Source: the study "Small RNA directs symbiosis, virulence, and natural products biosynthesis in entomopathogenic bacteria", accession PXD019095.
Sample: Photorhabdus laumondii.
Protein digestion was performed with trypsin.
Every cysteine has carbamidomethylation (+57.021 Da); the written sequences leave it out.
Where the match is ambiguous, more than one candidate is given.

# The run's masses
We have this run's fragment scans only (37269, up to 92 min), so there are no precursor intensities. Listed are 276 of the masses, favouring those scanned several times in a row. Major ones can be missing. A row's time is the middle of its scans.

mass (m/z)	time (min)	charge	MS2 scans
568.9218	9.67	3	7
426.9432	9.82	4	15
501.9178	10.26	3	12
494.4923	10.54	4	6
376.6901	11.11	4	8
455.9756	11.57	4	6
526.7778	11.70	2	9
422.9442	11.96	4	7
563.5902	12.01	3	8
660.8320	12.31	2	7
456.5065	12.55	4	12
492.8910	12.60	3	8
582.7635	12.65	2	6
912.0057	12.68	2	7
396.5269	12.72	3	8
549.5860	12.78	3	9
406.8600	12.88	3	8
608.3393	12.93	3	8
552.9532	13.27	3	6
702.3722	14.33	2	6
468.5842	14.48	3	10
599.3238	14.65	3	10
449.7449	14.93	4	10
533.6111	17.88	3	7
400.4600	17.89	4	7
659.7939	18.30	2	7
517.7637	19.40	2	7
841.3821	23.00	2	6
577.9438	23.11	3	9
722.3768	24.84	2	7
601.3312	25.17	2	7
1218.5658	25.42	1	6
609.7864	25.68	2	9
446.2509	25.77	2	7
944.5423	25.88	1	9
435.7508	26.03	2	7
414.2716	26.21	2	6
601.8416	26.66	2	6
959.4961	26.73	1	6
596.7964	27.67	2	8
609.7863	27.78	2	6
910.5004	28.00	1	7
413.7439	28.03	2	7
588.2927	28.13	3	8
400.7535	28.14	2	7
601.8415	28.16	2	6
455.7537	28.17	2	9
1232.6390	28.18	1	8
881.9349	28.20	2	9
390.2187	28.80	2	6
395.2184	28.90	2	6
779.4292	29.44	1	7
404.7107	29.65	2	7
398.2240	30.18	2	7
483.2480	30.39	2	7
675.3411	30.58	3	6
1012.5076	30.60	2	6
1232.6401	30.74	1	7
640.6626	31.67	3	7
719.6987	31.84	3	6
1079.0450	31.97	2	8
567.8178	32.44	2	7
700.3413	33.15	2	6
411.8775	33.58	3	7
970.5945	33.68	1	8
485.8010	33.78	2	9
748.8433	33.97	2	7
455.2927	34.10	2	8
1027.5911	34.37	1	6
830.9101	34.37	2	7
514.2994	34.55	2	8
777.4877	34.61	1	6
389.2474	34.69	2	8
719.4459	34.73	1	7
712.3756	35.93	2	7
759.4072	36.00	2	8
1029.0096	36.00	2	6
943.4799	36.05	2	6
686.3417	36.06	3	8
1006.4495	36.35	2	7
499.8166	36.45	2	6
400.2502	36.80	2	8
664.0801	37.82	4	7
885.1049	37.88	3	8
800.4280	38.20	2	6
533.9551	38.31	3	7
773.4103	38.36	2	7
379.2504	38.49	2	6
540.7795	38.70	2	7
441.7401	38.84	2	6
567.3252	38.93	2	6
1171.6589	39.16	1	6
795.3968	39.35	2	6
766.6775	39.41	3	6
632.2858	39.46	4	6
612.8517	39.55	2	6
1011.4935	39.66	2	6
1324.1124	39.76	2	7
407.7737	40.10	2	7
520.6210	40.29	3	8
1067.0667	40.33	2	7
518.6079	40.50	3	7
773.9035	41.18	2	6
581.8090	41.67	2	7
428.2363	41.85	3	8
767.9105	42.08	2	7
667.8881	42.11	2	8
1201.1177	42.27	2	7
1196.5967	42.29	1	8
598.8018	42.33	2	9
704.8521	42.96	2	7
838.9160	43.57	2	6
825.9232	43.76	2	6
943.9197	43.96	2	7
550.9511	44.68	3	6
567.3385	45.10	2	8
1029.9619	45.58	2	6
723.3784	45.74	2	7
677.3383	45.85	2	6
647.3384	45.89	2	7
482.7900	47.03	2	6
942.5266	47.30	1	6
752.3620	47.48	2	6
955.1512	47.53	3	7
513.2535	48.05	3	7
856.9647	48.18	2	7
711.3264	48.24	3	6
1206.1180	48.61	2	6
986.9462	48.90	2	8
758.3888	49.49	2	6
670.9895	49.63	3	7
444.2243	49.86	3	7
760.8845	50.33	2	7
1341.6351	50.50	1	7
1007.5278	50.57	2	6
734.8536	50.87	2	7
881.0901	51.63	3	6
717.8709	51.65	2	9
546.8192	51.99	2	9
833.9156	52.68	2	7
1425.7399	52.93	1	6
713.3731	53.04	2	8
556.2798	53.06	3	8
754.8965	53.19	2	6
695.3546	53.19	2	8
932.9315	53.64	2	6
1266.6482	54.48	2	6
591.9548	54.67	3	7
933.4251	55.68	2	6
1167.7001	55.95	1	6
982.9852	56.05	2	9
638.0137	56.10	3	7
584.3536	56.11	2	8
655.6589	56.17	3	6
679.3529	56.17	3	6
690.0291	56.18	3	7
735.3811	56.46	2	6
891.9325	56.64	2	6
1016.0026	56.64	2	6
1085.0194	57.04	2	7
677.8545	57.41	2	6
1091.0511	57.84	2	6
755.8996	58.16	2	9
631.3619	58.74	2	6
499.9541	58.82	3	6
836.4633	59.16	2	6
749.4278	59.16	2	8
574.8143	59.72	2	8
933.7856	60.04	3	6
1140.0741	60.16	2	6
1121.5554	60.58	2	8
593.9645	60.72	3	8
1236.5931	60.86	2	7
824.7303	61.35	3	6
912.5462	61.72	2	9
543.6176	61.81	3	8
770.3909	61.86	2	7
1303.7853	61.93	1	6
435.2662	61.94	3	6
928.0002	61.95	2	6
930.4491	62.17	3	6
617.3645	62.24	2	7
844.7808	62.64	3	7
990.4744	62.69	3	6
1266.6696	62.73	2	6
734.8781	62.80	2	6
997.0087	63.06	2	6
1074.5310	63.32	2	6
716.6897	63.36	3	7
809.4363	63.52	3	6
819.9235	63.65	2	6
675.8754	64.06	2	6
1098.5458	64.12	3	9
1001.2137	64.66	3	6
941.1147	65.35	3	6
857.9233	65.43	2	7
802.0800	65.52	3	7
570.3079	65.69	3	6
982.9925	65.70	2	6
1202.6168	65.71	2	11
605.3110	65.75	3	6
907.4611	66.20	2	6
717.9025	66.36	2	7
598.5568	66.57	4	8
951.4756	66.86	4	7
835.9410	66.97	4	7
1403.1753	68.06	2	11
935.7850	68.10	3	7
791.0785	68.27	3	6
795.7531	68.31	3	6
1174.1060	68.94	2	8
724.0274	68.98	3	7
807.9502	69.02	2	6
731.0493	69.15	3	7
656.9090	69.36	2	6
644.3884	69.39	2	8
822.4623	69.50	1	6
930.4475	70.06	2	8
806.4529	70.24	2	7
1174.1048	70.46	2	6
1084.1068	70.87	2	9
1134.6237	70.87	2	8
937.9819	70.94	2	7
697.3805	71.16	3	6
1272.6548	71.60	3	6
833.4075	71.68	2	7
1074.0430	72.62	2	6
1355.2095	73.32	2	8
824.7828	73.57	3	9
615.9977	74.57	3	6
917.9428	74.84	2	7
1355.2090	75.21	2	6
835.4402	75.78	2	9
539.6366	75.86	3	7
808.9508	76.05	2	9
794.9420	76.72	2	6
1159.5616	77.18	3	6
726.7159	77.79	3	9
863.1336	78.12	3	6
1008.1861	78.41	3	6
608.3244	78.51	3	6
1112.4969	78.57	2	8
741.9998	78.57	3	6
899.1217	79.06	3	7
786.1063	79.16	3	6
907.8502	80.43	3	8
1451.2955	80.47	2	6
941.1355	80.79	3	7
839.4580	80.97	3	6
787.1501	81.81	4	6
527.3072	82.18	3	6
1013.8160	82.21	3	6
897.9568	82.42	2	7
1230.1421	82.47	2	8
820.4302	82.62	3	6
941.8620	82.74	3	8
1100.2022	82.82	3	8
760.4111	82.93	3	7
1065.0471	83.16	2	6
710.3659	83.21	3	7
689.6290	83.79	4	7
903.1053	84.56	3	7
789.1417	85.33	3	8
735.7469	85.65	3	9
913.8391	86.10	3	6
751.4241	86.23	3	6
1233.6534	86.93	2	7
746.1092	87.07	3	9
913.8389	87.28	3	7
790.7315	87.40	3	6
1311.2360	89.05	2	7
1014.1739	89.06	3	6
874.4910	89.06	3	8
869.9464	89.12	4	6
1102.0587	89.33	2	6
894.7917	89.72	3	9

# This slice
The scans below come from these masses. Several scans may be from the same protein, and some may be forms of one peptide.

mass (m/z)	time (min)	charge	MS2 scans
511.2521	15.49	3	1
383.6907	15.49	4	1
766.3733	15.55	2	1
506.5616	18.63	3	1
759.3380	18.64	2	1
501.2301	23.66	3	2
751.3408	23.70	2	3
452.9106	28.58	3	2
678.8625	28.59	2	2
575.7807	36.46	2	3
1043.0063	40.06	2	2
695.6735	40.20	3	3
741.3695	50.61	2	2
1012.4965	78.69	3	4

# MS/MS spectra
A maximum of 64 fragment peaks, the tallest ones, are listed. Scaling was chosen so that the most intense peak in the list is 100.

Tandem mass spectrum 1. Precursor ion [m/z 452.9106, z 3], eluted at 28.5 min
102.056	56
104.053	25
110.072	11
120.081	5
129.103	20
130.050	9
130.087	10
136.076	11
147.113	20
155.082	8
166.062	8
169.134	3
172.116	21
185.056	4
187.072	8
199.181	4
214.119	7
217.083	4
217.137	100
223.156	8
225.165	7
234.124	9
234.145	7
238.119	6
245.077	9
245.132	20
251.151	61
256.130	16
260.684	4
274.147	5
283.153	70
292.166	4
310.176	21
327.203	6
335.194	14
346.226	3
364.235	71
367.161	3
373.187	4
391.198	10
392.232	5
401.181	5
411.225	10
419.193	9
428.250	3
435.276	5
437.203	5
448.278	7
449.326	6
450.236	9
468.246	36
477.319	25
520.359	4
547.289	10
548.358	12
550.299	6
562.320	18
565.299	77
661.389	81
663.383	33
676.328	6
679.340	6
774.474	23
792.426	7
Proposed sequence: LHLIADEPGTYK (prob. 0.99)
Protein: Ubiquinol oxidase subunit 2 (GPY51_11040, A0A6L9JNS8)
Fragment matches: 102.056: imm. E | 110.072: imm. H | 129.103: y1-18 | 130.087: y1-17 | 136.076: imm. Y | 147.113: y1 | 155.082: internal PG | 187.072: internal AD | 217.083: internal DE-28 | 223.156: a2 | 238.119: internal PGT-18 | 245.077: internal DE | 251.151: b2 | 256.130: internal PGT | 274.147: y5-18(2+) | 283.153: y5(2+) | 292.166: y2-18 | 310.176: y2 | 346.226: b3-18 | 364.235: b3 | 411.225: y3 | 419.193: internal PGTY | 435.276: internal HLIA | 449.326: a4 | 450.236: y4-18 | 468.246: y4 | 477.319: b4 | 520.359: a5 | 547.289: y5-18 | 548.358: b5 | 565.299: y5 | 663.383: b6 | 676.328: y6-18 | 792.426: b7
Probable second peptide in the scan: MIVNITSK/2 at m/z 453.26, with 234.145: y2 | 245.132: b2 | 335.194: y3 | 448.278: y4 | 562.320: y5 | 661.389: y6 | 774.474: y7

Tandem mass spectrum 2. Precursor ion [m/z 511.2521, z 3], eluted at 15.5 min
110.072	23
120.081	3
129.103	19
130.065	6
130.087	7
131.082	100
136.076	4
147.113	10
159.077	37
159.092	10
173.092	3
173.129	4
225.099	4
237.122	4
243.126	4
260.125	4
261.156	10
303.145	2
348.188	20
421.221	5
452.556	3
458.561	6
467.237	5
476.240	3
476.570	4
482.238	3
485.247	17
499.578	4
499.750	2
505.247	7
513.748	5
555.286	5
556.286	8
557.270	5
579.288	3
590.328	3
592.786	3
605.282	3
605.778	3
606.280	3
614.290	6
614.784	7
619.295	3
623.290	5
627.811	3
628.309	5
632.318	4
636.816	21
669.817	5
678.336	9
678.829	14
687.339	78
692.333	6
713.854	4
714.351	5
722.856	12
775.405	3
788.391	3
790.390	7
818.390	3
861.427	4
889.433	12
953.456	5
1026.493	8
Proposed sequence: SATYRPNWAHSNK (prob. 0.99)
Protein: Ubiquinol oxidase subunit 2 (GPY51_11040, A0A6L9JNS8)
Fragment matches: 110.072: imm. H | 129.103: y1-18 | 130.087: y1-17 | 131.082: y2(2+) | 136.076: imm. Y | 147.113: y1 | 159.077: b2 | 159.092: imm. W | 173.092: internal AT | 225.099: internal HS | 243.126: y4(2+) | 260.125: b3 | 261.156: y2 | 348.188: y3 | 421.221: internal TYR | 458.561: y11(3+) | 467.237: y4-18 | 482.238: y12(3+) | 485.247: y4 | 505.247: precursor-18(3+) | 555.286: y9(2+) | 556.286: y5 | 579.288: b5 | 592.786: b10(2+) | 606.280: internal PNWAH | 628.309: y10-17(2+) | 636.816: y10(2+) | 678.336: y11-18(2+) | 678.829: y11-17(2+) | 687.339: y11(2+) | 713.854: y12-18(2+) | 714.351: y12-17(2+) | 722.856: y12(2+) | 790.390: b7 | 953.456: y8

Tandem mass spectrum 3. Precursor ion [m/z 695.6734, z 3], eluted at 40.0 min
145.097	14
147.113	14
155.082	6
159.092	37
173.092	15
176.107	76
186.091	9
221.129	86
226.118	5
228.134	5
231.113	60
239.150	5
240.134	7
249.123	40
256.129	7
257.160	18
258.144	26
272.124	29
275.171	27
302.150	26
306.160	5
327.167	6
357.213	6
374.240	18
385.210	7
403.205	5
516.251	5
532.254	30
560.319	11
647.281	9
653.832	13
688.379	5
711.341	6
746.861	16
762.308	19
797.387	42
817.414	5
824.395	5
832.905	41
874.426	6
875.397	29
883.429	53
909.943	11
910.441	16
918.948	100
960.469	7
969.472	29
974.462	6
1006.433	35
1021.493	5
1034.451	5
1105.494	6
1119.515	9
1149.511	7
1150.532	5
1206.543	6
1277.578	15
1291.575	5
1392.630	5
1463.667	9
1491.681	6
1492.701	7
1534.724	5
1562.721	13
Proposed sequence: FTATATADREGFEQWVQK (prob. 0.99)
Protein: Ubiquinol oxidase subunit 2 (GPY51_11040, A0A6L9JNS8)
Fragment matches: 145.097: internal TA-28 | 147.113: y1 | 155.082: internal TA-18 | 159.092: imm. W | 173.092: internal TA | 221.129: a2 | 228.134: internal VQ | 231.113: b2-18 | 249.123: b2 | 257.160: y2-18 | 258.144: y2-17 | 275.171: y2 | 302.150: b3-18 | 357.213: y3-17 | 374.240: y3 | 560.319: y4 | 653.832: y10(2+) | 688.379: y5 | 711.341: y11(2+) | 746.861: y12(2+) | 797.387: y13(2+) | 817.414: y6 | 824.395: y14-17(2+) | 832.905: y14(2+) | 874.426: y15-18(2+) | 883.429: y15(2+) | 909.943: y16-18(2+) | 910.441: y16-17(2+) | 918.948: y16(2+) | 960.469: y17-18(2+) | 969.472: y17(2+)
Probable second peptide in the scan: AAEIMLDDPEMR/2 at m/z 695.82, with 272.124: b3 | 306.160: y2 | 385.210: b4 | 516.251: b5 | 532.254: y4 | 647.281: y5 | 762.308: y6 | 875.397: y7 | 1006.433: y8 | 1119.515: y9

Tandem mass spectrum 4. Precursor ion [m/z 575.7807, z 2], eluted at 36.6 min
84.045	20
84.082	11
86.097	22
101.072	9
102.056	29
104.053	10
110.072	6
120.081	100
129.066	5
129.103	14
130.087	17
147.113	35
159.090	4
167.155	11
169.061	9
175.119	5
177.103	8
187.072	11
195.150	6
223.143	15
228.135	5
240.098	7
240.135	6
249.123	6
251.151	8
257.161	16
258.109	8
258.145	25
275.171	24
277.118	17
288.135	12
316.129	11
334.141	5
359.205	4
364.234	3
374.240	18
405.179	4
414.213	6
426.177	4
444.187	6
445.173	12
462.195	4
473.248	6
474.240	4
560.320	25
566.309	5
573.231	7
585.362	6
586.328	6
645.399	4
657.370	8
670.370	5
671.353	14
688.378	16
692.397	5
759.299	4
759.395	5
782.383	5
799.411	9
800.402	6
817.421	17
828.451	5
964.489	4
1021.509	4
Compared with scan 3, the neutral mass is about 934.45 Da lighter. The peaks in common include scan 3's y1, y2, y3, y4, y5 and y6.
Proposed sequence: EGFEQWVQK (prob. 0.99)
Protein: Ubiquinol oxidase subunit 2 (GPY51_11040, A0A6L9JNS8)
Fragment matches: 84.045: imm. E-18 | 84.082: imm. K-17 | 101.072: imm. Q | 102.056: a1 | 120.081: imm. F | 129.103: y1-18 | 130.087: y1-17 | 147.113: y1 | 159.090: imm. W | 169.061: b2-18 | 187.072: b2 | 228.135: internal VQ | 240.098: internal EQ-18 | 249.123: internal FE-28 | 257.161: y2-18 | 258.109: internal EQ | 258.145: y2-17 | 275.171: y2 | 277.118: internal FE | 316.129: b3-18 | 334.141: b3 | 374.240: y3 | 405.179: internal FEQ | 414.213: internal QWV | 426.177: internal EQW-18 | 444.187: internal EQW | 445.173: b4-18 | 462.195: internal GFEQ | 474.240: y7-17(2+) | 560.320: y4 | 573.231: b5-18 | 671.353: y5-17 | 688.378: y5 | 799.411: y6-18 | 800.402: y6-17 | 817.421: y6 | 964.489: y7 | 1021.509: y8

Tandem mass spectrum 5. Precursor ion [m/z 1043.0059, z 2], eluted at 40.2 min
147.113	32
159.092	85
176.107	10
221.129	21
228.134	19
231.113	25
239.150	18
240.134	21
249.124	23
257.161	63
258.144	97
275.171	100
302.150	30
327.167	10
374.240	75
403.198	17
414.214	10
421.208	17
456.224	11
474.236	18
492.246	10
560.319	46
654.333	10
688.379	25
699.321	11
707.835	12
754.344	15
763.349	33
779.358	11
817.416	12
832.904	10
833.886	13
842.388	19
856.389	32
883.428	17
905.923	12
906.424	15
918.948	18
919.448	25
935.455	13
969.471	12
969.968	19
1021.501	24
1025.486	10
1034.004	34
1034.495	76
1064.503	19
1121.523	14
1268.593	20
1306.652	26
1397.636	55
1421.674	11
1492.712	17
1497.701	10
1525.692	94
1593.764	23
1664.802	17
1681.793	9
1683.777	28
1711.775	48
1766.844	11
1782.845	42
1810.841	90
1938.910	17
Same neutral mass as scan 3, in a different charge state and at about the same time. The peaks in common include that scan's y3, y4, y5, y6, y14(2+), y15(2+), y16(2+) and y17(2+).
Proposed sequence: FTATATADREGFEQWVQK (prob. 0.99)
Protein: Ubiquinol oxidase subunit 2 (GPY51_11040, A0A6L9JNS8)
Fragment matches: 147.113: y1 | 159.092: imm. W | 221.129: a2 | 228.134: internal VQ | 231.113: b2-18 | 249.124: b2 | 257.161: y2-18 | 258.144: y2-17 | 275.171: y2 | 302.150: b3-18 | 374.240: y3 | 403.198: b4-18 | 414.214: internal QWV | 421.208: b4 | 474.236: b5-18 | 492.246: b5 | 560.319: y4 | 688.379: y5 | 699.321: b13(2+) | 754.344: b14-18(2+) | 763.349: b14(2+) | 779.358: b8 | 817.416: y6 | 832.904: y14(2+) | 856.389: b15(2+) | 883.428: y15(2+) | 905.923: b16(2+) | 906.424: b16(2+) M+1 | 918.948: y16(2+) | 919.448: y16(2+) M+1 | 935.455: b9 | 969.471: y17(2+) | 969.968: y17(2+) M+1 | 1021.501: y8 | 1034.004: precursor-18(2+) | 1034.495: precursor-17(2+) | 1064.503: b10 | 1121.523: b11 | 1268.593: b12 | 1306.652: y10 | 1397.636: b13 | 1421.674: y11 | 1492.712: y12 | 1497.701: a14 | 1525.692: b14 | 1593.764: y13 | 1664.802: y14 | 1683.777: a15 | 1711.775: b15 | 1782.845: a16 | 1810.841: b16 | 1938.910: b17

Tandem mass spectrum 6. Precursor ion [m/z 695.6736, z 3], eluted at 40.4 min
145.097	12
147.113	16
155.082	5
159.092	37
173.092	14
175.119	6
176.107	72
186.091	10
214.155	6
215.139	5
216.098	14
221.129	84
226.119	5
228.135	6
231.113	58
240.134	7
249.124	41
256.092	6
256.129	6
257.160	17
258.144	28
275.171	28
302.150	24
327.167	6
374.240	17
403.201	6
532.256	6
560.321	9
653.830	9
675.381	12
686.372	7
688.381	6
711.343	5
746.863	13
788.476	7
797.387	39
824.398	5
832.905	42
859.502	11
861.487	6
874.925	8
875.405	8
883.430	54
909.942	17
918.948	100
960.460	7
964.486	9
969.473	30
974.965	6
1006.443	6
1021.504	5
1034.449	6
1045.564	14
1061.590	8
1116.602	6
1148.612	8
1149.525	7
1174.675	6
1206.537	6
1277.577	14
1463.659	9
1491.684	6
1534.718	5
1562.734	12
The same precursor as scan 3 and at about the same time. The peaks in common include scan 3's y10(2+), y11(2+), y12(2+), y13(2+), y14(2+), y15(2+), y16(2+) and y17(2+).
Proposed sequence: FTATATADREGFEQWVQK (prob. 0.99)
Protein: Ubiquinol oxidase subunit 2 (GPY51_11040, A0A6L9JNS8)
Fragment matches: 145.097: internal TA-28 | 147.113: y1 | 155.082: internal TA-18 | 159.092: imm. W | 173.092: internal TA | 221.129: a2 | 228.135: internal VQ | 231.113: b2-18 | 249.124: b2 | 257.160: y2-18 | 258.144: y2-17 | 275.171: y2 | 302.150: b3-18 | 374.240: y3 | 403.201: b4-18 | 560.321: y4 | 653.830: y10(2+) | 688.381: y5 | 711.343: y11(2+) | 746.863: y12(2+) | 797.387: y13(2+) | 824.398: y14-17(2+) | 832.905: y14(2+) | 874.925: y15-17(2+) | 883.430: y15(2+) | 909.942: y16-18(2+) | 918.948: y16(2+) | 960.460: y17-18(2+) | 964.486: y7 | 969.473: y17(2+) | 1021.504: y8

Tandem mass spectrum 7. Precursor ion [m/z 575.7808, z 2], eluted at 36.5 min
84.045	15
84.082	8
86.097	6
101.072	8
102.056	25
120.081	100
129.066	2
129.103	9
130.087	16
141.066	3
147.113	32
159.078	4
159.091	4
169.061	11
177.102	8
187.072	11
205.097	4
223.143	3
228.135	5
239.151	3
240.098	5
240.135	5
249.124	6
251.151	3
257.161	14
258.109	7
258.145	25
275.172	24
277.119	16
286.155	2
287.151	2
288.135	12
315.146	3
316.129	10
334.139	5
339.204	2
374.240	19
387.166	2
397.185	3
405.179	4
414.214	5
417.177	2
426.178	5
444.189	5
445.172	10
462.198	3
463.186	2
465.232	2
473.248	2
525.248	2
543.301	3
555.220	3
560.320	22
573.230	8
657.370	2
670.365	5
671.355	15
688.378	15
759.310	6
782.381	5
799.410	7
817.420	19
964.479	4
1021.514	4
Same precursor as scan 4 and at about the same time. The peaks in common include scan 4's b3, y1, y2, y3, y4, y5, y6 and y8.
Proposed sequence: EGFEQWVQK (prob. 0.99)
Protein: Ubiquinol oxidase subunit 2 (GPY51_11040, A0A6L9JNS8)
Fragment matches: 84.045: imm. E-18 | 84.082: imm. K-17 | 101.072: imm. Q | 102.056: a1 | 120.081: imm. F | 129.103: y1-18 | 130.087: y1-17 | 147.113: y1 | 159.078: a2 | 159.091: imm. W | 169.061: b2-18 | 177.102: internal GF-28 | 187.072: b2 | 205.097: internal GF | 228.135: internal VQ | 240.098: internal EQ-18 | 249.124: internal FE-28 | 257.161: y2-18 | 258.109: internal EQ | 258.145: y2-17 | 275.172: y2 | 277.119: internal FE | 286.155: internal WV | 287.151: internal QW-28 | 315.146: internal QW | 316.129: b3-18 | 334.139: b3 | 374.240: y3 | 387.166: internal FEQ-18 | 405.179: internal FEQ | 414.214: internal QWV | 426.178: internal EQW-18 | 444.189: internal EQW | 445.172: b4-18 | 462.198: internal GFEQ | 463.186: b4 | 560.320: y4 | 573.230: b5-18 | 671.355: y5-17 | 688.378: y5 | 759.310: b6-18 | 799.410: y6-18 | 817.420: y6 | 1021.514: y8

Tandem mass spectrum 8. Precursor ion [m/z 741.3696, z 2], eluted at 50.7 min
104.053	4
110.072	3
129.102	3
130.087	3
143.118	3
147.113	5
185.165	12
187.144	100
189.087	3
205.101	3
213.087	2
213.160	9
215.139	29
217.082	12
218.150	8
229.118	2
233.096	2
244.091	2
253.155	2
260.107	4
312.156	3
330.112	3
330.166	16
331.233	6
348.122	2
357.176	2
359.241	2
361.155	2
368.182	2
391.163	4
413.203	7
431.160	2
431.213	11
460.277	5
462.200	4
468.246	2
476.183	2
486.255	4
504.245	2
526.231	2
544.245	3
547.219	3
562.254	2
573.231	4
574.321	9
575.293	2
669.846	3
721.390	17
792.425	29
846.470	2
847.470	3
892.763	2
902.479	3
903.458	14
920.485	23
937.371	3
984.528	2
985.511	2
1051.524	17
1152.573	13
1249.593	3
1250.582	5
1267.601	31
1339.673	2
Proposed sequence: TLDTMQAFNELAK (prob. 0.99)
Protein: Ubiquinol oxidase subunit 2 (GPY51_11040, A0A6L9JNS8)
Fragment matches: 104.053: imm. M | 129.102: y1-18 | 130.087: y1-17 | 147.113: y1 | 187.144: a2 | 189.087: internal DT-28 | 205.101: internal TM-28 | 215.139: b2 | 217.082: internal DT | 218.150: y2 | 229.118: internal LD | 233.096: internal TM | 244.091: internal NE | 260.107: internal MQ | 312.156: b3-18 | 330.112: internal DTM-18 | 330.166: b3 | 331.233: y3 | 348.122: internal DTM | 357.176: internal NEL | 361.155: internal TMQ | 391.163: internal FNE | 413.203: b4-18 | 431.213: b4 | 460.277: y4 | 462.200: internal AFNE | 476.183: internal DTMQ | 504.245: internal FNEL | 544.245: b5-18 | 562.254: b5 | 574.321: y5 | 721.390: y6 | 792.425: y7 | 902.479: y8-18 | 903.458: y8-17 | 920.485: y8 | 1051.524: y9 | 1152.573: y10 | 1249.593: y11-18 | 1250.582: y11-17 | 1267.601: y11

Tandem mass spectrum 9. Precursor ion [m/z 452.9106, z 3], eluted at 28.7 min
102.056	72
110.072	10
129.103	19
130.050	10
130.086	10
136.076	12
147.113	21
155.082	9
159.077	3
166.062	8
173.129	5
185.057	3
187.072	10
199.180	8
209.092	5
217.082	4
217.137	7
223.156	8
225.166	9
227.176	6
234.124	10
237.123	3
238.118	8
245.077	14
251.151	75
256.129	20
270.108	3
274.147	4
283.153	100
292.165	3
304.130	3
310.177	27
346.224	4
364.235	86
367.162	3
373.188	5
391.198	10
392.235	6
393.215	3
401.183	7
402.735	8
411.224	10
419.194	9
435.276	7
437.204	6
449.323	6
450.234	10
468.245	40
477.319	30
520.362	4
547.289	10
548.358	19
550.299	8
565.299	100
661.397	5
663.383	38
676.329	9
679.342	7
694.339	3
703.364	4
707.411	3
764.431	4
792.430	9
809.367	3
Same precursor as scan 1 and at about the same time. Shared peaks include that scan's b6, b7, y1, y2, y3, y4, y5 and y5(2+).
Proposed sequence: LHLIADEPGTYK (prob. 0.99)
Protein: Ubiquinol oxidase subunit 2 (GPY51_11040, A0A6L9JNS8)
Fragment matches: 102.056: imm. E | 110.072: imm. H | 129.103: y1-18 | 130.086: y1-17 | 136.076: imm. Y | 147.113: y1 | 155.082: internal PG | 159.077: internal GT | 187.072: internal AD | 199.180: internal LI-28 | 217.082: internal DE-28 | 223.156: a2 | 227.176: internal LI | 238.118: internal PGT-18 | 245.077: internal DE | 251.151: b2 | 256.129: internal PGT | 274.147: y5-18(2+) | 283.153: y5(2+) | 292.165: y2-18 | 310.177: y2 | 346.224: b3-18 | 364.235: b3 | 393.215: y3-18 | 411.224: y3 | 419.194: internal PGTY | 435.276: internal HLIA | 449.323: a4 | 450.234: y4-18 | 468.245: y4 | 477.319: b4 | 520.362: a5 | 547.289: y5-18 | 548.358: b5 | 565.299: y5 | 663.383: b6 | 676.329: y6-18 | 694.339: y6 | 764.431: a7 | 792.430: b7 | 809.367: y7

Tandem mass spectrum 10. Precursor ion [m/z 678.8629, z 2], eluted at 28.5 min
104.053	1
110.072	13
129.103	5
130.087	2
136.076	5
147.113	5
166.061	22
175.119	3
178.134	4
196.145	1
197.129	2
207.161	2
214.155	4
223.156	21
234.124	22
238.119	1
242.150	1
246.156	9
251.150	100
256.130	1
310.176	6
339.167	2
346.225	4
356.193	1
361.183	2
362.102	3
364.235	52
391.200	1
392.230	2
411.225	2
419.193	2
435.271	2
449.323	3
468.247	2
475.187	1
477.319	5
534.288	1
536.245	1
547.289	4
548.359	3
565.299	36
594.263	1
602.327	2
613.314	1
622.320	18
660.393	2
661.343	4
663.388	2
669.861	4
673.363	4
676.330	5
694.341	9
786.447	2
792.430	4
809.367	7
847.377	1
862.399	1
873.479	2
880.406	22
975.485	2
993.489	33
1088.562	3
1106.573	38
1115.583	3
Same neutral mass as scan 1, at another charge and at about the same time. Shared peaks include scan 1's b5, b6, b7, y1, y2, y3, y4 and y5.
Proposed sequence: LHLIADEPGTYK (prob. 0.99)
Protein: Ubiquinol oxidase subunit 2 (GPY51_11040, A0A6L9JNS8)
Fragment matches: 110.072: imm. H | 129.103: y1-18 | 130.087: y1-17 | 136.076: imm. Y | 147.113: y1 | 223.156: a2 | 238.119: internal PGT-18 | 251.150: b2 | 256.130: internal PGT | 310.176: y2 | 346.225: b3-18 | 364.235: b3 | 411.225: y3 | 419.193: internal PGTY | 435.271: internal HLIA | 449.323: a4 | 468.247: y4 | 477.319: b4 | 547.289: y5-18 | 548.359: b5 | 565.299: y5 | 613.314: y11-18(2+) | 622.320: y11(2+) | 663.388: b6 | 669.861: precursor-18(2+) | 676.330: y6-18 | 694.341: y6 | 792.430: b7 | 809.367: y7 | 862.399: y8-18 | 880.406: y8 | 975.485: y9-18 | 993.489: y9 | 1088.562: y10-18 | 1106.573: y10

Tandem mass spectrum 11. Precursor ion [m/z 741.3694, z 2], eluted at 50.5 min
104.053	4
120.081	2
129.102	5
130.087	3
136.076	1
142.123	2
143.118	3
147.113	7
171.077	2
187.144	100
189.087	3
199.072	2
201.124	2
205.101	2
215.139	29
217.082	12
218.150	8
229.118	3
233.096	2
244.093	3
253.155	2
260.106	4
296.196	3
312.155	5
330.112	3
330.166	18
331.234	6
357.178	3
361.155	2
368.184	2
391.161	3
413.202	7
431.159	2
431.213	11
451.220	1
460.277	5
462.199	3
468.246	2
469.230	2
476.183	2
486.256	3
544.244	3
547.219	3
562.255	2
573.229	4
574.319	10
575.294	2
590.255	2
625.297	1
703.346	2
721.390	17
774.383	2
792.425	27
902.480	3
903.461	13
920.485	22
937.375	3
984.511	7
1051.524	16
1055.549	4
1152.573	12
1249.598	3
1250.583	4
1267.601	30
The same precursor as scan 8 and at about the same time. Shared peaks include scan 8's y4, y5, y6, y7, y8, y9, y10 and y11.
Proposed sequence: TLDTMQAFNELAK (prob. 0.99)
Protein: Ubiquinol oxidase subunit 2 (GPY51_11040, A0A6L9JNS8)
Fragment matches: 104.053: imm. M | 120.081: imm. F | 129.102: y1-18 | 130.087: y1-17 | 147.113: y1 | 187.144: a2 | 189.087: internal DT-28 | 199.072: internal DT-18 | 201.124: y2-17 | 205.101: internal TM-28 | 215.139: b2 | 217.082: internal DT | 218.150: y2 | 229.118: internal LD | 233.096: internal TM | 244.093: internal NE | 260.106: internal MQ | 312.155: b3-18 | 330.166: b3 | 331.234: y3 | 357.178: internal NEL | 361.155: internal TMQ | 391.161: internal FNE | 413.202: b4-18 | 431.213: b4 | 460.277: y4 | 462.199: internal AFNE | 476.183: internal DTMQ | 544.244: b5-18 | 562.255: b5 | 574.319: y5 | 625.297: y11-18(2+) | 721.390: y6 | 792.425: y7 | 902.480: y8-18 | 903.461: y8-17 | 920.485: y8 | 1051.524: y9 | 1152.573: y10 | 1249.598: y11-18 | 1250.583: y11-17 | 1267.601: y11

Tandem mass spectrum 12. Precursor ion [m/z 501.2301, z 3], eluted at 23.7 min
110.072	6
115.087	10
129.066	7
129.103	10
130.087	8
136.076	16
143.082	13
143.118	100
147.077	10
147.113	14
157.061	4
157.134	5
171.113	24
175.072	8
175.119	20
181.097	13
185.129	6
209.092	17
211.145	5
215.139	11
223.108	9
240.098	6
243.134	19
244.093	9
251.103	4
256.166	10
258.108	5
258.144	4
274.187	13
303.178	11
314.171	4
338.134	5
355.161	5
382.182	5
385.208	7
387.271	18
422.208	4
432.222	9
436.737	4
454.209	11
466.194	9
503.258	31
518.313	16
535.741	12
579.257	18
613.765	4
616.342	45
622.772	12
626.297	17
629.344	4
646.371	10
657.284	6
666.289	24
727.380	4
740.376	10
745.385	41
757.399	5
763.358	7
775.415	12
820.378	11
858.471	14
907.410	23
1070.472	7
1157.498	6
Proposed sequence: GLSSSYSGHGFSGMK (prob. 0.99)
Protein: Ubiquinol oxidase subunit 2 (GPY51_11040, A0A6L9JNS8)
Fragment matches: 110.072: imm. H | 129.103: y1-18 | 130.087: y1-17 | 136.076: imm. Y | 143.118: a2 | 147.077: internal SS-28 | 147.113: y1 | 157.061: internal SS-18 | 171.113: b2 | 175.072: internal SS | 223.108: internal SY-28 | 251.103: internal SY | 258.144: b3 | 338.134: internal SSY | 382.182: y7(2+) | 422.208: y4 | 454.209: y9(2+) | 535.741: y10(2+) | 579.257: y11(2+) | 613.765: y12-18(2+) | 622.772: y12(2+) | 626.297: y6 | 657.284: y13-18(2+) | 666.289: y13(2+) | 763.358: y7 | 820.378: y8 | 907.410: y9 | 1070.472: y10 | 1157.498: y11
Probable second peptide in the scan: AALELAEQR/2 at m/z 500.78, with 143.082: b2 | 175.119: y1 | 256.166: b3 | 303.178: y2 | 385.208: b4 | 432.222: y3 | 503.258: y4 | 616.342: y5 | 745.385: y6 | 858.471: y7

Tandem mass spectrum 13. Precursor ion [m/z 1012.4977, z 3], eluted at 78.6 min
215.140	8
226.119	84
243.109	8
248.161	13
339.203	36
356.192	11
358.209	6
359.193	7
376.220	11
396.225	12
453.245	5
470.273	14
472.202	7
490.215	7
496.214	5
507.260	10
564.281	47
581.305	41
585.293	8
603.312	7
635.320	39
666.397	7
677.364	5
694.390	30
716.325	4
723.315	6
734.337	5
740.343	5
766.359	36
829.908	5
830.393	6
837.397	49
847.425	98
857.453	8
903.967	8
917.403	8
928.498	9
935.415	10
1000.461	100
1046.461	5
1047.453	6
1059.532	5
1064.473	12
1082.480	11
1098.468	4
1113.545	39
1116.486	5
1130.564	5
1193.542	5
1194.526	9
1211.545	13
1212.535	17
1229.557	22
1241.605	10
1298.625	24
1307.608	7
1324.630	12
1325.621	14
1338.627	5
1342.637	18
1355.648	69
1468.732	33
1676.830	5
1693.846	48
Proposed sequence: ITSDSVMNSFFIPQLGGQIYAMAGMQTK (prob. 0.99)
Protein: Ubiquinol oxidase subunit 2 (GPY51_11040, A0A6L9JNS8)
Fragment matches: 215.140: b2 | 226.119: internal PQ | 243.109: internal GGQ | 248.161: y2 | 339.203: internal IPQ | 356.192: internal QLGG | 358.209: y3-18 | 359.193: y3-17 | 376.220: y3 | 396.225: internal PQLG | 453.245: internal PQLGG | 496.214: internal NSFF | 507.260: y4 | 564.281: y5 | 581.305: internal PQLGGQ | 585.293: b6-18 | 635.320: y6 | 716.325: b7-18 | 734.337: b7 | 766.359: y7 | 837.397: y8 | 847.425: y16(2+) | 903.967: y17(2+) | 917.403: b9-18 | 935.415: b9 | 1000.461: y9 | 1064.473: b10-18 | 1082.480: b10 | 1113.545: y10 | 1211.545: b11-18 | 1212.535: b11-17 | 1229.557: b11 | 1241.605: y11 | 1298.625: y12 | 1324.630: b12-18 | 1325.621: b12-17 | 1338.627: y13-17 | 1342.637: b12 | 1355.648: y13 | 1468.732: y14 | 1676.830: y16-17 | 1693.846: y16

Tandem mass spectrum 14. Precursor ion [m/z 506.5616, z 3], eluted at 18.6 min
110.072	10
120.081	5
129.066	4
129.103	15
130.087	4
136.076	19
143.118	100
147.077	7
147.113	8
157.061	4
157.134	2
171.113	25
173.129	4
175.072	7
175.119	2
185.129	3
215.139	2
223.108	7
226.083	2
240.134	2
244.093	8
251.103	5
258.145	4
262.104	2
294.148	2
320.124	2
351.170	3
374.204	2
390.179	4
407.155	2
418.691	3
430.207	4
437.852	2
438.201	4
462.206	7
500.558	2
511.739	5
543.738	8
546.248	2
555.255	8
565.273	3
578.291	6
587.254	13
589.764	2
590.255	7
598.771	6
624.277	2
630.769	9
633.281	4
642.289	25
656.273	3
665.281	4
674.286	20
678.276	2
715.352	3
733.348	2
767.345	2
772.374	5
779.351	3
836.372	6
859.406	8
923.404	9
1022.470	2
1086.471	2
Against scan 12, this peptide measures about 15.99 Da heavier. Shared peaks include scan 12's b2, b3 and y1. Shifted by that mass, divided by the ion's charge: that scan's y4 to 438.201, y6 to 642.289, y7 to 779.351, y7(2+) to 390.179, y8 to 836.372.
Proposed sequence: GLSSSYSGHGFSGM[Oxidation]K (prob. 0.99)
Protein: Ubiquinol oxidase subunit 2 (GPY51_11040, A0A6L9JNS8)
Fragment matches: 110.072: imm. H | 120.081: imm. F | 129.103: y1-18 | 130.087: y1-17 | 136.076: imm. Y | 143.118: a2 | 147.077: internal SS-28 | 147.113: y1 | 157.061: internal SS-18 | 171.113: b2 | 175.072: internal SS | 223.108: internal SY-28 | 240.134: b3-18 | 244.093: internal SSS-18 | 251.103: internal SY | 258.145: b3 | 262.104: internal SSS | 294.148: y2 | 351.170: y3 | 374.204: y4-64 | 390.179: y7(2+) | 418.691: y8(2+) | 430.207: y9-64(2+) | 438.201: y4 | 462.206: y9(2+) | 500.558: precursor-18(3+) | 511.739: y10-64(2+) | 543.738: y10(2+) | 555.255: y11-64(2+) | 578.291: y6-64 | 587.254: y11(2+) | 598.771: y12-64(2+) | 624.277: y6-18 | 630.769: y12(2+) | 642.289: y6 | 665.281: y13-18(2+) | 674.286: y13(2+) | 715.352: y7-64 | 772.374: y8-64 | 779.351: y7 | 836.372: y8 | 859.406: y9-64 | 923.404: y9 | 1022.470: y10-64 | 1086.471: y10

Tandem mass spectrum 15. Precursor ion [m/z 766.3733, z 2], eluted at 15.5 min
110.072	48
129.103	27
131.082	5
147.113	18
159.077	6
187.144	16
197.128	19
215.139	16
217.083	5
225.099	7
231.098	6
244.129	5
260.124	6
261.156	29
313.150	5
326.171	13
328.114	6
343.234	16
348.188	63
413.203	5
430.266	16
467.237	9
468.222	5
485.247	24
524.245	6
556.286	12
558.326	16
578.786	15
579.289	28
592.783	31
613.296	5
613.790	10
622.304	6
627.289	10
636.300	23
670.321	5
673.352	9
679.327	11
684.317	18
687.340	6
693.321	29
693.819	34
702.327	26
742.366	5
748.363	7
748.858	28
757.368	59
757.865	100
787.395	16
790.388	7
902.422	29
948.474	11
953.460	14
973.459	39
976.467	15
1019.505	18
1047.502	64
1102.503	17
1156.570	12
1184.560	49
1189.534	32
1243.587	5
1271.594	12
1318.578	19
Same neutral mass as scan 2, at another charge and at about the same time. Shared peaks include scan 2's b10(2+), y1, y2, y3, y4, y5, y8 and y11(2+).
Proposed sequence: SATYRPNWAHSNK (prob. 0.99)
Protein: Ubiquinol oxidase subunit 2 (GPY51_11040, A0A6L9JNS8)
Fragment matches: 110.072: imm. H | 129.103: y1-18 | 131.082: a2 | 147.113: y1 | 159.077: b2 | 225.099: internal HS | 244.129: y2-17 | 260.124: b3 | 261.156: y2 | 348.188: y3 | 467.237: y4-18 | 468.222: y4-17 | 485.247: y4 | 556.286: y5 | 579.289: b5 | 592.783: b10(2+) | 627.289: b11-18(2+) | 636.300: b11(2+) | 684.317: b12-18(2+) | 687.340: y11(2+) | 693.321: b12(2+) | 693.819: b12(2+) M+1 | 742.366: y6 | 757.368: precursor-18(2+) | 757.865: precursor-17(2+) | 790.388: b7 | 948.474: a8 | 953.460: y8 | 976.467: b8 | 1019.505: a9 | 1047.502: b9 | 1156.570: a10 | 1184.560: b10 | 1243.587: a11 | 1271.594: b11
Probable second peptide in the scan: LTESEADNDQSPVK/2 at m/z 766.86, with 215.139: b2 | 343.234: y3 | 430.266: y4 | 558.326: y5 | 673.352: y6 | 787.395: y7 | 902.422: y8 | 973.459: y9 | 1102.503: y10 | 1189.534: y11 | 1318.578: y12

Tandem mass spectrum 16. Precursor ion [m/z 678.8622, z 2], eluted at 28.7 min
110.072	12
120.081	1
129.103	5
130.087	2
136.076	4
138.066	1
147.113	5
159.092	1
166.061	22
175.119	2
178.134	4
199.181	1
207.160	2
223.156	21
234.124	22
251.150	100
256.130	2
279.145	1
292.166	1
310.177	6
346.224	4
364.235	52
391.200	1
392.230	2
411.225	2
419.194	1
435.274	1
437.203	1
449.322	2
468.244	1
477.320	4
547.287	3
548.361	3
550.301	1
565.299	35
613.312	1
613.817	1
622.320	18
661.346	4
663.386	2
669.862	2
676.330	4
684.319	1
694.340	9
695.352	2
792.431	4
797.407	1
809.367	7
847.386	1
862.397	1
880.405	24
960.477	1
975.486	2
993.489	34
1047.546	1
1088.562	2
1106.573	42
Same neutral mass as scan 1, at another charge and at about the same time. Shared peaks include that scan's b5, b6, b7, y1, y2, y3, y4 and y5.
Proposed sequence: LHLIADEPGTYK (prob. 0.99)
Protein: Ubiquinol oxidase subunit 2 (GPY51_11040, A0A6L9JNS8)
Fragment matches: 110.072: imm. H | 129.103: y1-18 | 130.087: y1-17 | 136.076: imm. Y | 147.113: y1 | 223.156: a2 | 251.150: b2 | 256.130: internal PGT | 292.166: y2-18 | 310.177: y2 | 346.224: b3-18 | 364.235: b3 | 411.225: y3 | 419.194: internal PGTY | 435.274: internal HLIA | 449.322: a4 | 468.244: y4 | 477.320: b4 | 547.287: y5-18 | 548.361: b5 | 565.299: y5 | 613.312: y11-18(2+) | 613.817: y11-18(2+) M+1 | 622.320: y11(2+) | 663.386: b6 | 669.862: precursor-18(2+) | 676.330: y6-18 | 694.340: y6 | 695.352: y6 M+1 | 792.431: b7 | 809.367: y7 | 862.397: y8-18 | 880.405: y8 | 975.486: y9-18 | 993.489: y9 | 1047.546: b10 | 1088.562: y10-18 | 1106.573: y10

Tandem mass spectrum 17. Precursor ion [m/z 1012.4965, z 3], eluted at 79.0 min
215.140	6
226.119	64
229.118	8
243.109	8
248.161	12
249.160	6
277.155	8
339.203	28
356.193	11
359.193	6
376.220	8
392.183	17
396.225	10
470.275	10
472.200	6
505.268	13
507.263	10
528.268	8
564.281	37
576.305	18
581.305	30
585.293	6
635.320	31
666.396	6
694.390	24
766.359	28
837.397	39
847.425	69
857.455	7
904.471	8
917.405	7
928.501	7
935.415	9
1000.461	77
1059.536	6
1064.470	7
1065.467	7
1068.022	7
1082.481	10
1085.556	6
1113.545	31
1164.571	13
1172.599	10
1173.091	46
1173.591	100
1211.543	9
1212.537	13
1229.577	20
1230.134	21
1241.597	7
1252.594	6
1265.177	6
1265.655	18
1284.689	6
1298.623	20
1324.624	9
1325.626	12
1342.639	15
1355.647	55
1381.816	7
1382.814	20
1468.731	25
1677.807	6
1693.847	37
The same precursor as scan 13 and at about the same time. The peaks in common include that scan's y9, y10, y11, y12, y13, y14, y16 and y16(2+).
Proposed sequence: ITSDSVMNSFFIPQLGGQIYAMAGMQTK (prob. 0.99)
Protein: Ubiquinol oxidase subunit 2 (GPY51_11040, A0A6L9JNS8)
Fragment matches: 215.140: b2 | 226.119: internal PQ | 243.109: internal GGQ | 248.161: y2 | 249.160: internal IY-28 | 277.155: internal IY | 339.203: internal IPQ | 356.193: internal QLGG | 359.193: y3-17 | 376.220: y3 | 396.225: internal PQLG | 507.263: y4 | 564.281: y5 | 581.305: internal PQLGGQ | 585.293: b6-18 | 635.320: y6 | 766.359: y7 | 837.397: y8 | 847.425: y16(2+) | 917.405: b9-18 | 935.415: b9 | 1000.461: y9 | 1064.470: b10-18 | 1065.467: b10-17 | 1082.481: b10 | 1085.556: y20-18(2+) | 1113.545: y10 | 1211.543: b11-18 | 1212.537: b11-17 | 1241.597: y11 | 1298.623: y12 | 1324.624: b12-18 | 1325.626: b12-18 M+1 | 1342.639: b12 | 1355.647: y13 | 1468.731: y14 | 1693.847: y16

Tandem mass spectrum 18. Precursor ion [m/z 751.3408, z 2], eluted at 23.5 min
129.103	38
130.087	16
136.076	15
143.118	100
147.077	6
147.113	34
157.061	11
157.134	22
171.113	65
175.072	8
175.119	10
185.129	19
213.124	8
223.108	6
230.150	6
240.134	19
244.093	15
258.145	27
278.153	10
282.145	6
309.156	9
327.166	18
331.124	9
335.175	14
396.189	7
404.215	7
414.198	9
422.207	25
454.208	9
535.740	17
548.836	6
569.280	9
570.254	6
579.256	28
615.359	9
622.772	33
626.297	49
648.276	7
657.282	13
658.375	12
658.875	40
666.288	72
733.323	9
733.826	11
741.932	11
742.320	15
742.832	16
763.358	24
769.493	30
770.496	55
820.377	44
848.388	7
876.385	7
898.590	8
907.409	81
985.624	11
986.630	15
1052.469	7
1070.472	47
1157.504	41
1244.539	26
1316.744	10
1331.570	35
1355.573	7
Same neutral mass as scan 12, at another charge and at about the same time. The peaks in common include that scan's y9, y9(2+), y10, y10(2+), y11, y11(2+), y12(2+) and y13(2+).
Proposed sequence: GLSSSYSGHGFSGMK (prob. 0.99)
Protein: Ubiquinol oxidase subunit 2 (GPY51_11040, A0A6L9JNS8)
Fragment matches: 129.103: y1-18 | 130.087: y1-17 | 136.076: imm. Y | 143.118: a2 | 147.077: internal SS-28 | 147.113: y1 | 157.061: internal SS-18 | 171.113: b2 | 175.072: internal SS | 230.150: a3 | 240.134: b3-18 | 258.145: b3 | 278.153: y2 | 327.166: b4-18 | 335.175: y3 | 414.198: b5-18 | 422.207: y4 | 454.208: y9(2+) | 535.740: y10(2+) | 569.280: y5 | 570.254: y11-18(2+) | 579.256: y11(2+) | 622.772: y12(2+) | 626.297: y6 | 657.282: y13-18(2+) | 666.288: y13(2+) | 742.832: precursor-17(2+) | 763.358: y7 | 820.377: y8 | 848.388: a9 | 876.385: b9 | 907.409: y9 | 1052.469: y10-18 | 1070.472: y10 | 1157.504: y11 | 1244.539: y12 | 1331.570: y13 | 1355.573: b14

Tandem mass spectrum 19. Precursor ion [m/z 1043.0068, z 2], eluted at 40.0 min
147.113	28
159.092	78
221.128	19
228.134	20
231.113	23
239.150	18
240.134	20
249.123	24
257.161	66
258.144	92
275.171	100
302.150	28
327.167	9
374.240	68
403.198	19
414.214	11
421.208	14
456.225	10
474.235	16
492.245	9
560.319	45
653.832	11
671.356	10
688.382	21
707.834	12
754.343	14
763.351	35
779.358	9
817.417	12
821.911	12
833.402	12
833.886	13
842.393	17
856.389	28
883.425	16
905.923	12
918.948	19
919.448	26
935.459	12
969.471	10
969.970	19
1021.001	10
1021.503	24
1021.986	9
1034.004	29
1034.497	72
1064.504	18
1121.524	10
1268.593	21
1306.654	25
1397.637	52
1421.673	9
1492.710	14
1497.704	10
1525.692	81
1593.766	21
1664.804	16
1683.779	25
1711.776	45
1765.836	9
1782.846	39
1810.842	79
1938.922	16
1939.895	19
Same neutral mass as scan 6, in a different charge state and at about the same time. Shared peaks include scan 6's y3, y4, y5, y8, y10(2+), y15(2+), y16(2+) and y17(2+).
Proposed sequence: FTATATADREGFEQWVQK (prob. 0.99)
Protein: Ubiquinol oxidase subunit 2 (GPY51_11040, A0A6L9JNS8)
Fragment matches: 147.113: y1 | 159.092: imm. W | 221.128: a2 | 228.134: internal VQ | 231.113: b2-18 | 249.123: b2 | 257.161: y2-18 | 258.144: y2-17 | 275.171: y2 | 302.150: b3-18 | 374.240: y3 | 403.198: b4-18 | 414.214: internal QWV | 421.208: b4 | 474.235: b5-18 | 492.245: b5 | 560.319: y4 | 653.832: y10(2+) | 671.356: y5-17 | 688.382: y5 | 754.343: b14-18(2+) | 763.351: b14(2+) | 779.358: b8 | 817.417: y6 | 856.389: b15(2+) | 883.425: y15(2+) | 905.923: b16(2+) | 918.948: y16(2+) | 919.448: y16(2+) M+1 | 935.459: b9 | 969.471: y17(2+) | 969.970: y17(2+) M+1 | 1021.503: y8 | 1034.004: precursor-18(2+) | 1034.497: precursor-17(2+) | 1064.504: b10 | 1121.524: b11 | 1268.593: b12 | 1306.654: y10 | 1397.637: b13 | 1421.673: y11 | 1492.710: y12 | 1497.704: a14 | 1525.692: b14 | 1593.766: y13 | 1664.804: y14 | 1683.779: a15 | 1711.776: b15 | 1765.836: y15 | 1782.846: a16 | 1810.842: b16

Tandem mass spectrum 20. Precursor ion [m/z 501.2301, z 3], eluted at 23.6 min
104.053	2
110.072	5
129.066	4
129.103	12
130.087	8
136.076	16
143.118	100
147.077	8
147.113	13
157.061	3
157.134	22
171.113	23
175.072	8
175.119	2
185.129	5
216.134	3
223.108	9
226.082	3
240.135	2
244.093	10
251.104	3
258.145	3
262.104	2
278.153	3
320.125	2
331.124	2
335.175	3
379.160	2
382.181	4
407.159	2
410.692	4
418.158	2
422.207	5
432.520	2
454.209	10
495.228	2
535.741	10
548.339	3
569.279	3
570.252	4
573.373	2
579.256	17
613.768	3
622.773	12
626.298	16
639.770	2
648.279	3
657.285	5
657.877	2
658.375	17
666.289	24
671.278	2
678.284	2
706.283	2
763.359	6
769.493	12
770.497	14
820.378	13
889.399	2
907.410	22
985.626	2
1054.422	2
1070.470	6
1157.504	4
The same precursor as scan 12 and at about the same time. Shared peaks include scan 12's y9, y9(2+), y10, y10(2+), y11, y11(2+), y12(2+) and y13(2+).
Proposed sequence: GLSSSYSGHGFSGMK (prob. 0.99)
Protein: Ubiquinol oxidase subunit 2 (GPY51_11040, A0A6L9JNS8)
Fragment matches: 104.053: imm. M | 110.072: imm. H | 129.103: y1-18 | 130.087: y1-17 | 136.076: imm. Y | 143.118: a2 | 147.077: internal SS-28 | 147.113: y1 | 157.061: internal SS-18 | 171.113: b2 | 175.072: internal SS | 223.108: internal SY-28 | 240.135: b3-18 | 244.093: internal SSS-18 | 251.104: internal SY | 258.145: b3 | 262.104: internal SSS | 278.153: y2 | 335.175: y3 | 382.181: y7(2+) | 410.692: y8(2+) | 422.207: y4 | 454.209: y9(2+) | 495.228: precursor-18(3+) | 535.741: y10(2+) | 569.279: y5 | 570.252: y11-18(2+) | 579.256: y11(2+) | 613.768: y12-18(2+) | 622.773: y12(2+) | 626.298: y6 | 657.285: y13-18(2+) | 666.289: y13(2+) | 678.284: b14(2+) | 763.359: y7 | 820.378: y8 | 889.399: y9-18 | 907.410: y9 | 1070.470: y10 | 1157.504: y11

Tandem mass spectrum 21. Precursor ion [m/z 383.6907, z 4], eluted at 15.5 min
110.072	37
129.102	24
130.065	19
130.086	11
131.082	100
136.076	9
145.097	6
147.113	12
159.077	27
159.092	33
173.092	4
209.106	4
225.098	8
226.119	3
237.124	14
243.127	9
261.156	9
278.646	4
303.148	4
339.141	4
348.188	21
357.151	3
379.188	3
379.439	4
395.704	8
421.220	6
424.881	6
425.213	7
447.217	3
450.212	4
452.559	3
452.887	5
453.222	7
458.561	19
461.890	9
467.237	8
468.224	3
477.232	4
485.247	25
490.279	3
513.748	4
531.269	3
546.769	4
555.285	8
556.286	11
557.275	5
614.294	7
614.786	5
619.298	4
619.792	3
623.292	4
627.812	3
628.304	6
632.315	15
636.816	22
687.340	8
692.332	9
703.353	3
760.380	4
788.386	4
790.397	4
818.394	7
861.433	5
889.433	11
Same neutral mass as scan 2, at another charge and at about the same time. The peaks in common include that scan's y3, y4, y4(2+), y5, y9(2+), y10(2+), y11(2+) and y11(3+).
Proposed sequence: SATYRPNWAHSNK (prob. 0.99)
Protein: Ubiquinol oxidase subunit 2 (GPY51_11040, A0A6L9JNS8)
Fragment matches: 110.072: imm. H | 129.102: y1-18 | 130.086: y1-17 | 131.082: y2(2+) | 136.076: imm. Y | 145.097: internal AT-28 | 147.113: y1 | 159.077: b2 | 159.092: imm. W | 173.092: internal AT | 209.106: internal AH | 225.098: internal HS | 243.127: y4(2+) | 261.156: y2 | 278.646: y5(2+) | 339.141: internal HSN | 348.188: y3 | 379.188: precursor-18(4+) | 379.439: precursor-18(4+) M+1 | 421.220: internal TYR | 424.881: y10(3+) | 425.213: y10(3+) M+1 | 458.561: y11(3+) | 467.237: y4-18 | 468.224: y4-17 | 477.232: y8(2+) | 485.247: y4 | 531.269: internal YRPN | 546.769: y9-17(2+) | 555.285: y9(2+) | 556.286: y5 | 627.812: y10-18(2+) | 628.304: y10-17(2+) | 636.816: y10(2+) | 687.340: y11(2+)

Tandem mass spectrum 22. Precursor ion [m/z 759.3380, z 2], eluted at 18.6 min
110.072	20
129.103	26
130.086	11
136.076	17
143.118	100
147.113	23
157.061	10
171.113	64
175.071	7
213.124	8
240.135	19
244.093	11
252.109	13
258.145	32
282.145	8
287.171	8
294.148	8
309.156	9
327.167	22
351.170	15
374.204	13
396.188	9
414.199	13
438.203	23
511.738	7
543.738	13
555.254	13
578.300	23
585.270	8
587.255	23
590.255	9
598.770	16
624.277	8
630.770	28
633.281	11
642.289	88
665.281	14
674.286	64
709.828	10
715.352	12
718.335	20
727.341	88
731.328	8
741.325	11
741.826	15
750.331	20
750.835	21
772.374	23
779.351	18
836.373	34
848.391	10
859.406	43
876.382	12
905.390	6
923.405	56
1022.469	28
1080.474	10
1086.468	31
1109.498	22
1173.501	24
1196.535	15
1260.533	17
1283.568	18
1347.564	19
Same neutral mass as scan 14, in a different charge state and at about the same time. Recurring here: that scan's y7, y8, y9, y10, y10(2+), y11(2+), y12(2+) and y13(2+).
Proposed sequence: GLSSSYSGHGFSGM[Oxidation]K (prob. 0.99)
Protein: Ubiquinol oxidase subunit 2 (GPY51_11040, A0A6L9JNS8)
Fragment matches: 110.072: imm. H | 129.103: y1-18 | 130.086: y1-17 | 136.076: imm. Y | 143.118: a2 | 147.113: y1 | 157.061: internal SS-18 | 171.113: b2 | 175.071: internal SS | 240.135: b3-18 | 252.109: internal GHG | 258.145: b3 | 287.171: y3-64 | 294.148: y2 | 327.167: b4-18 | 351.170: y3 | 374.204: y4-64 | 414.199: b5-18 | 438.203: y4 | 511.738: y10-64(2+) | 543.738: y10(2+) | 555.254: y11-64(2+) | 578.300: y6-64 | 585.270: y5 | 587.255: y11(2+) | 598.770: y12-64(2+) | 624.277: y6-18 | 630.770: y12(2+) | 642.289: y6 | 665.281: y13-18(2+) | 674.286: y13(2+) | 715.352: y7-64 | 727.341: precursor-64(2+) | 750.331: precursor-18(2+) | 750.835: precursor-18(2+) M+1 | 772.374: y8-64 | 779.351: y7 | 836.373: y8 | 848.391: a9 | 859.406: y9-64 | 876.382: b9 | 905.390: y9-18 | 923.405: y9 | 1022.469: y10-64 | 1080.474: b11 | 1086.468: y10 | 1109.498: y11-64 | 1173.501: y11 | 1196.535: y12-64 | 1260.533: y12 | 1283.568: y13-64 | 1347.564: y13

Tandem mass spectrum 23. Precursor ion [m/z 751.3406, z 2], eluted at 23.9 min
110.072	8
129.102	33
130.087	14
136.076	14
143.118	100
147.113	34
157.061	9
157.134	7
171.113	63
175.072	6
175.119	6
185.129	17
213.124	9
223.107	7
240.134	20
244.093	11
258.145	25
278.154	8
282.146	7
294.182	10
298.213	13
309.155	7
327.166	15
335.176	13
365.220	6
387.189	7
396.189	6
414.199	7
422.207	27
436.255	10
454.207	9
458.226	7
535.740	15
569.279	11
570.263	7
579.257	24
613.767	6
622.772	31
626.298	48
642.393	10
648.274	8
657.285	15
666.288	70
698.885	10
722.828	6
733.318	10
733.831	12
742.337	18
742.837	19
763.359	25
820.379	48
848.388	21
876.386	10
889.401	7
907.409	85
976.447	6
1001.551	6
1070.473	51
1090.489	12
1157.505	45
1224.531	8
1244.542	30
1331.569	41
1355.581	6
The same precursor as scan 18 and at about the same time. The peaks in common include that scan's y10, y10(2+), y11, y11(2+), y12, y12(2+), y13 and y13(2+).
Proposed sequence: GLSSSYSGHGFSGMK (prob. 0.99)
Protein: Ubiquinol oxidase subunit 2 (GPY51_11040, A0A6L9JNS8)
Fragment matches: 110.072: imm. H | 129.102: y1-18 | 130.087: y1-17 | 136.076: imm. Y | 143.118: a2 | 147.113: y1 | 157.061: internal SS-18 | 171.113: b2 | 175.072: internal SS | 240.134: b3-18 | 258.145: b3 | 278.154: y2 | 327.166: b4-18 | 335.176: y3 | 414.199: b5-18 | 422.207: y4 | 454.207: y9(2+) | 535.740: y10(2+) | 569.279: y5 | 579.257: y11(2+) | 613.767: y12-18(2+) | 622.772: y12(2+) | 626.298: y6 | 657.285: y13-18(2+) | 666.288: y13(2+) | 722.828: y14(2+) | 742.337: precursor-18(2+) | 742.837: precursor-18(2+) M+1 | 763.359: y7 | 820.379: y8 | 848.388: a9 | 876.386: b9 | 889.401: y9-18 | 907.409: y9 | 1070.473: y10 | 1157.505: y11 | 1224.531: b13 | 1244.542: y12 | 1331.569: y13 | 1355.581: b14

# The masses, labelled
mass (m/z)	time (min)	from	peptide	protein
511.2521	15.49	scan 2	SATYRPNWAHSNK	Ubiquinol oxidase subunit 2 (A0A6L9JNS8)
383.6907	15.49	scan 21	SATYRPNWAHSNK	Ubiquinol oxidase subunit 2 (A0A6L9JNS8)
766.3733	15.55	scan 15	SATYRPNWAHSNK	Ubiquinol oxidase subunit 2 (A0A6L9JNS8)
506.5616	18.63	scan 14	GLSSSYSGHGFSGM[Oxidation]K	Ubiquinol oxidase subunit 2 (A0A6L9JNS8)
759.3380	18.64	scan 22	GLSSSYSGHGFSGM[Oxidation]K	Ubiquinol oxidase subunit 2 (A0A6L9JNS8)
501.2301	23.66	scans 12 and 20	GLSSSYSGHGFSGMK	Ubiquinol oxidase subunit 2 (A0A6L9JNS8)
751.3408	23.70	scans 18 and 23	GLSSSYSGHGFSGMK	Ubiquinol oxidase subunit 2 (A0A6L9JNS8)
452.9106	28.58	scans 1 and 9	LHLIADEPGTYK	Ubiquinol oxidase subunit 2 (A0A6L9JNS8)
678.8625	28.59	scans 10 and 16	LHLIADEPGTYK	Ubiquinol oxidase subunit 2 (A0A6L9JNS8)
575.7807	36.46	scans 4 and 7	EGFEQWVQK	Ubiquinol oxidase subunit 2 (A0A6L9JNS8)
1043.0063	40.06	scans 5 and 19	FTATATADREGFEQWVQK	Ubiquinol oxidase subunit 2 (A0A6L9JNS8)
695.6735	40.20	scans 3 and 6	FTATATADREGFEQWVQK	Ubiquinol oxidase subunit 2 (A0A6L9JNS8)
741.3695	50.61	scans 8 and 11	TLDTMQAFNELAK	Ubiquinol oxidase subunit 2 (A0A6L9JNS8)
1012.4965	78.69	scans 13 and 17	ITSDSVMNSFFIPQLGGQIYAMAGMQTK	Ubiquinol oxidase subunit 2 (A0A6L9JNS8)

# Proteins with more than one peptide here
- Scans 1, 2, 3, 4, 5, 6, 7, 8, 9, 10, 11, 12, 13, 14, 15, 16, 17, 18, 19, 20, 21, 22 and 23: 7 peptides of Ubiquinol oxidase subunit 2 (GPY51_11040, A0A6L9JNS8). These scans cover residues 75-87, 165-237 and 244-256 of its 311 residues.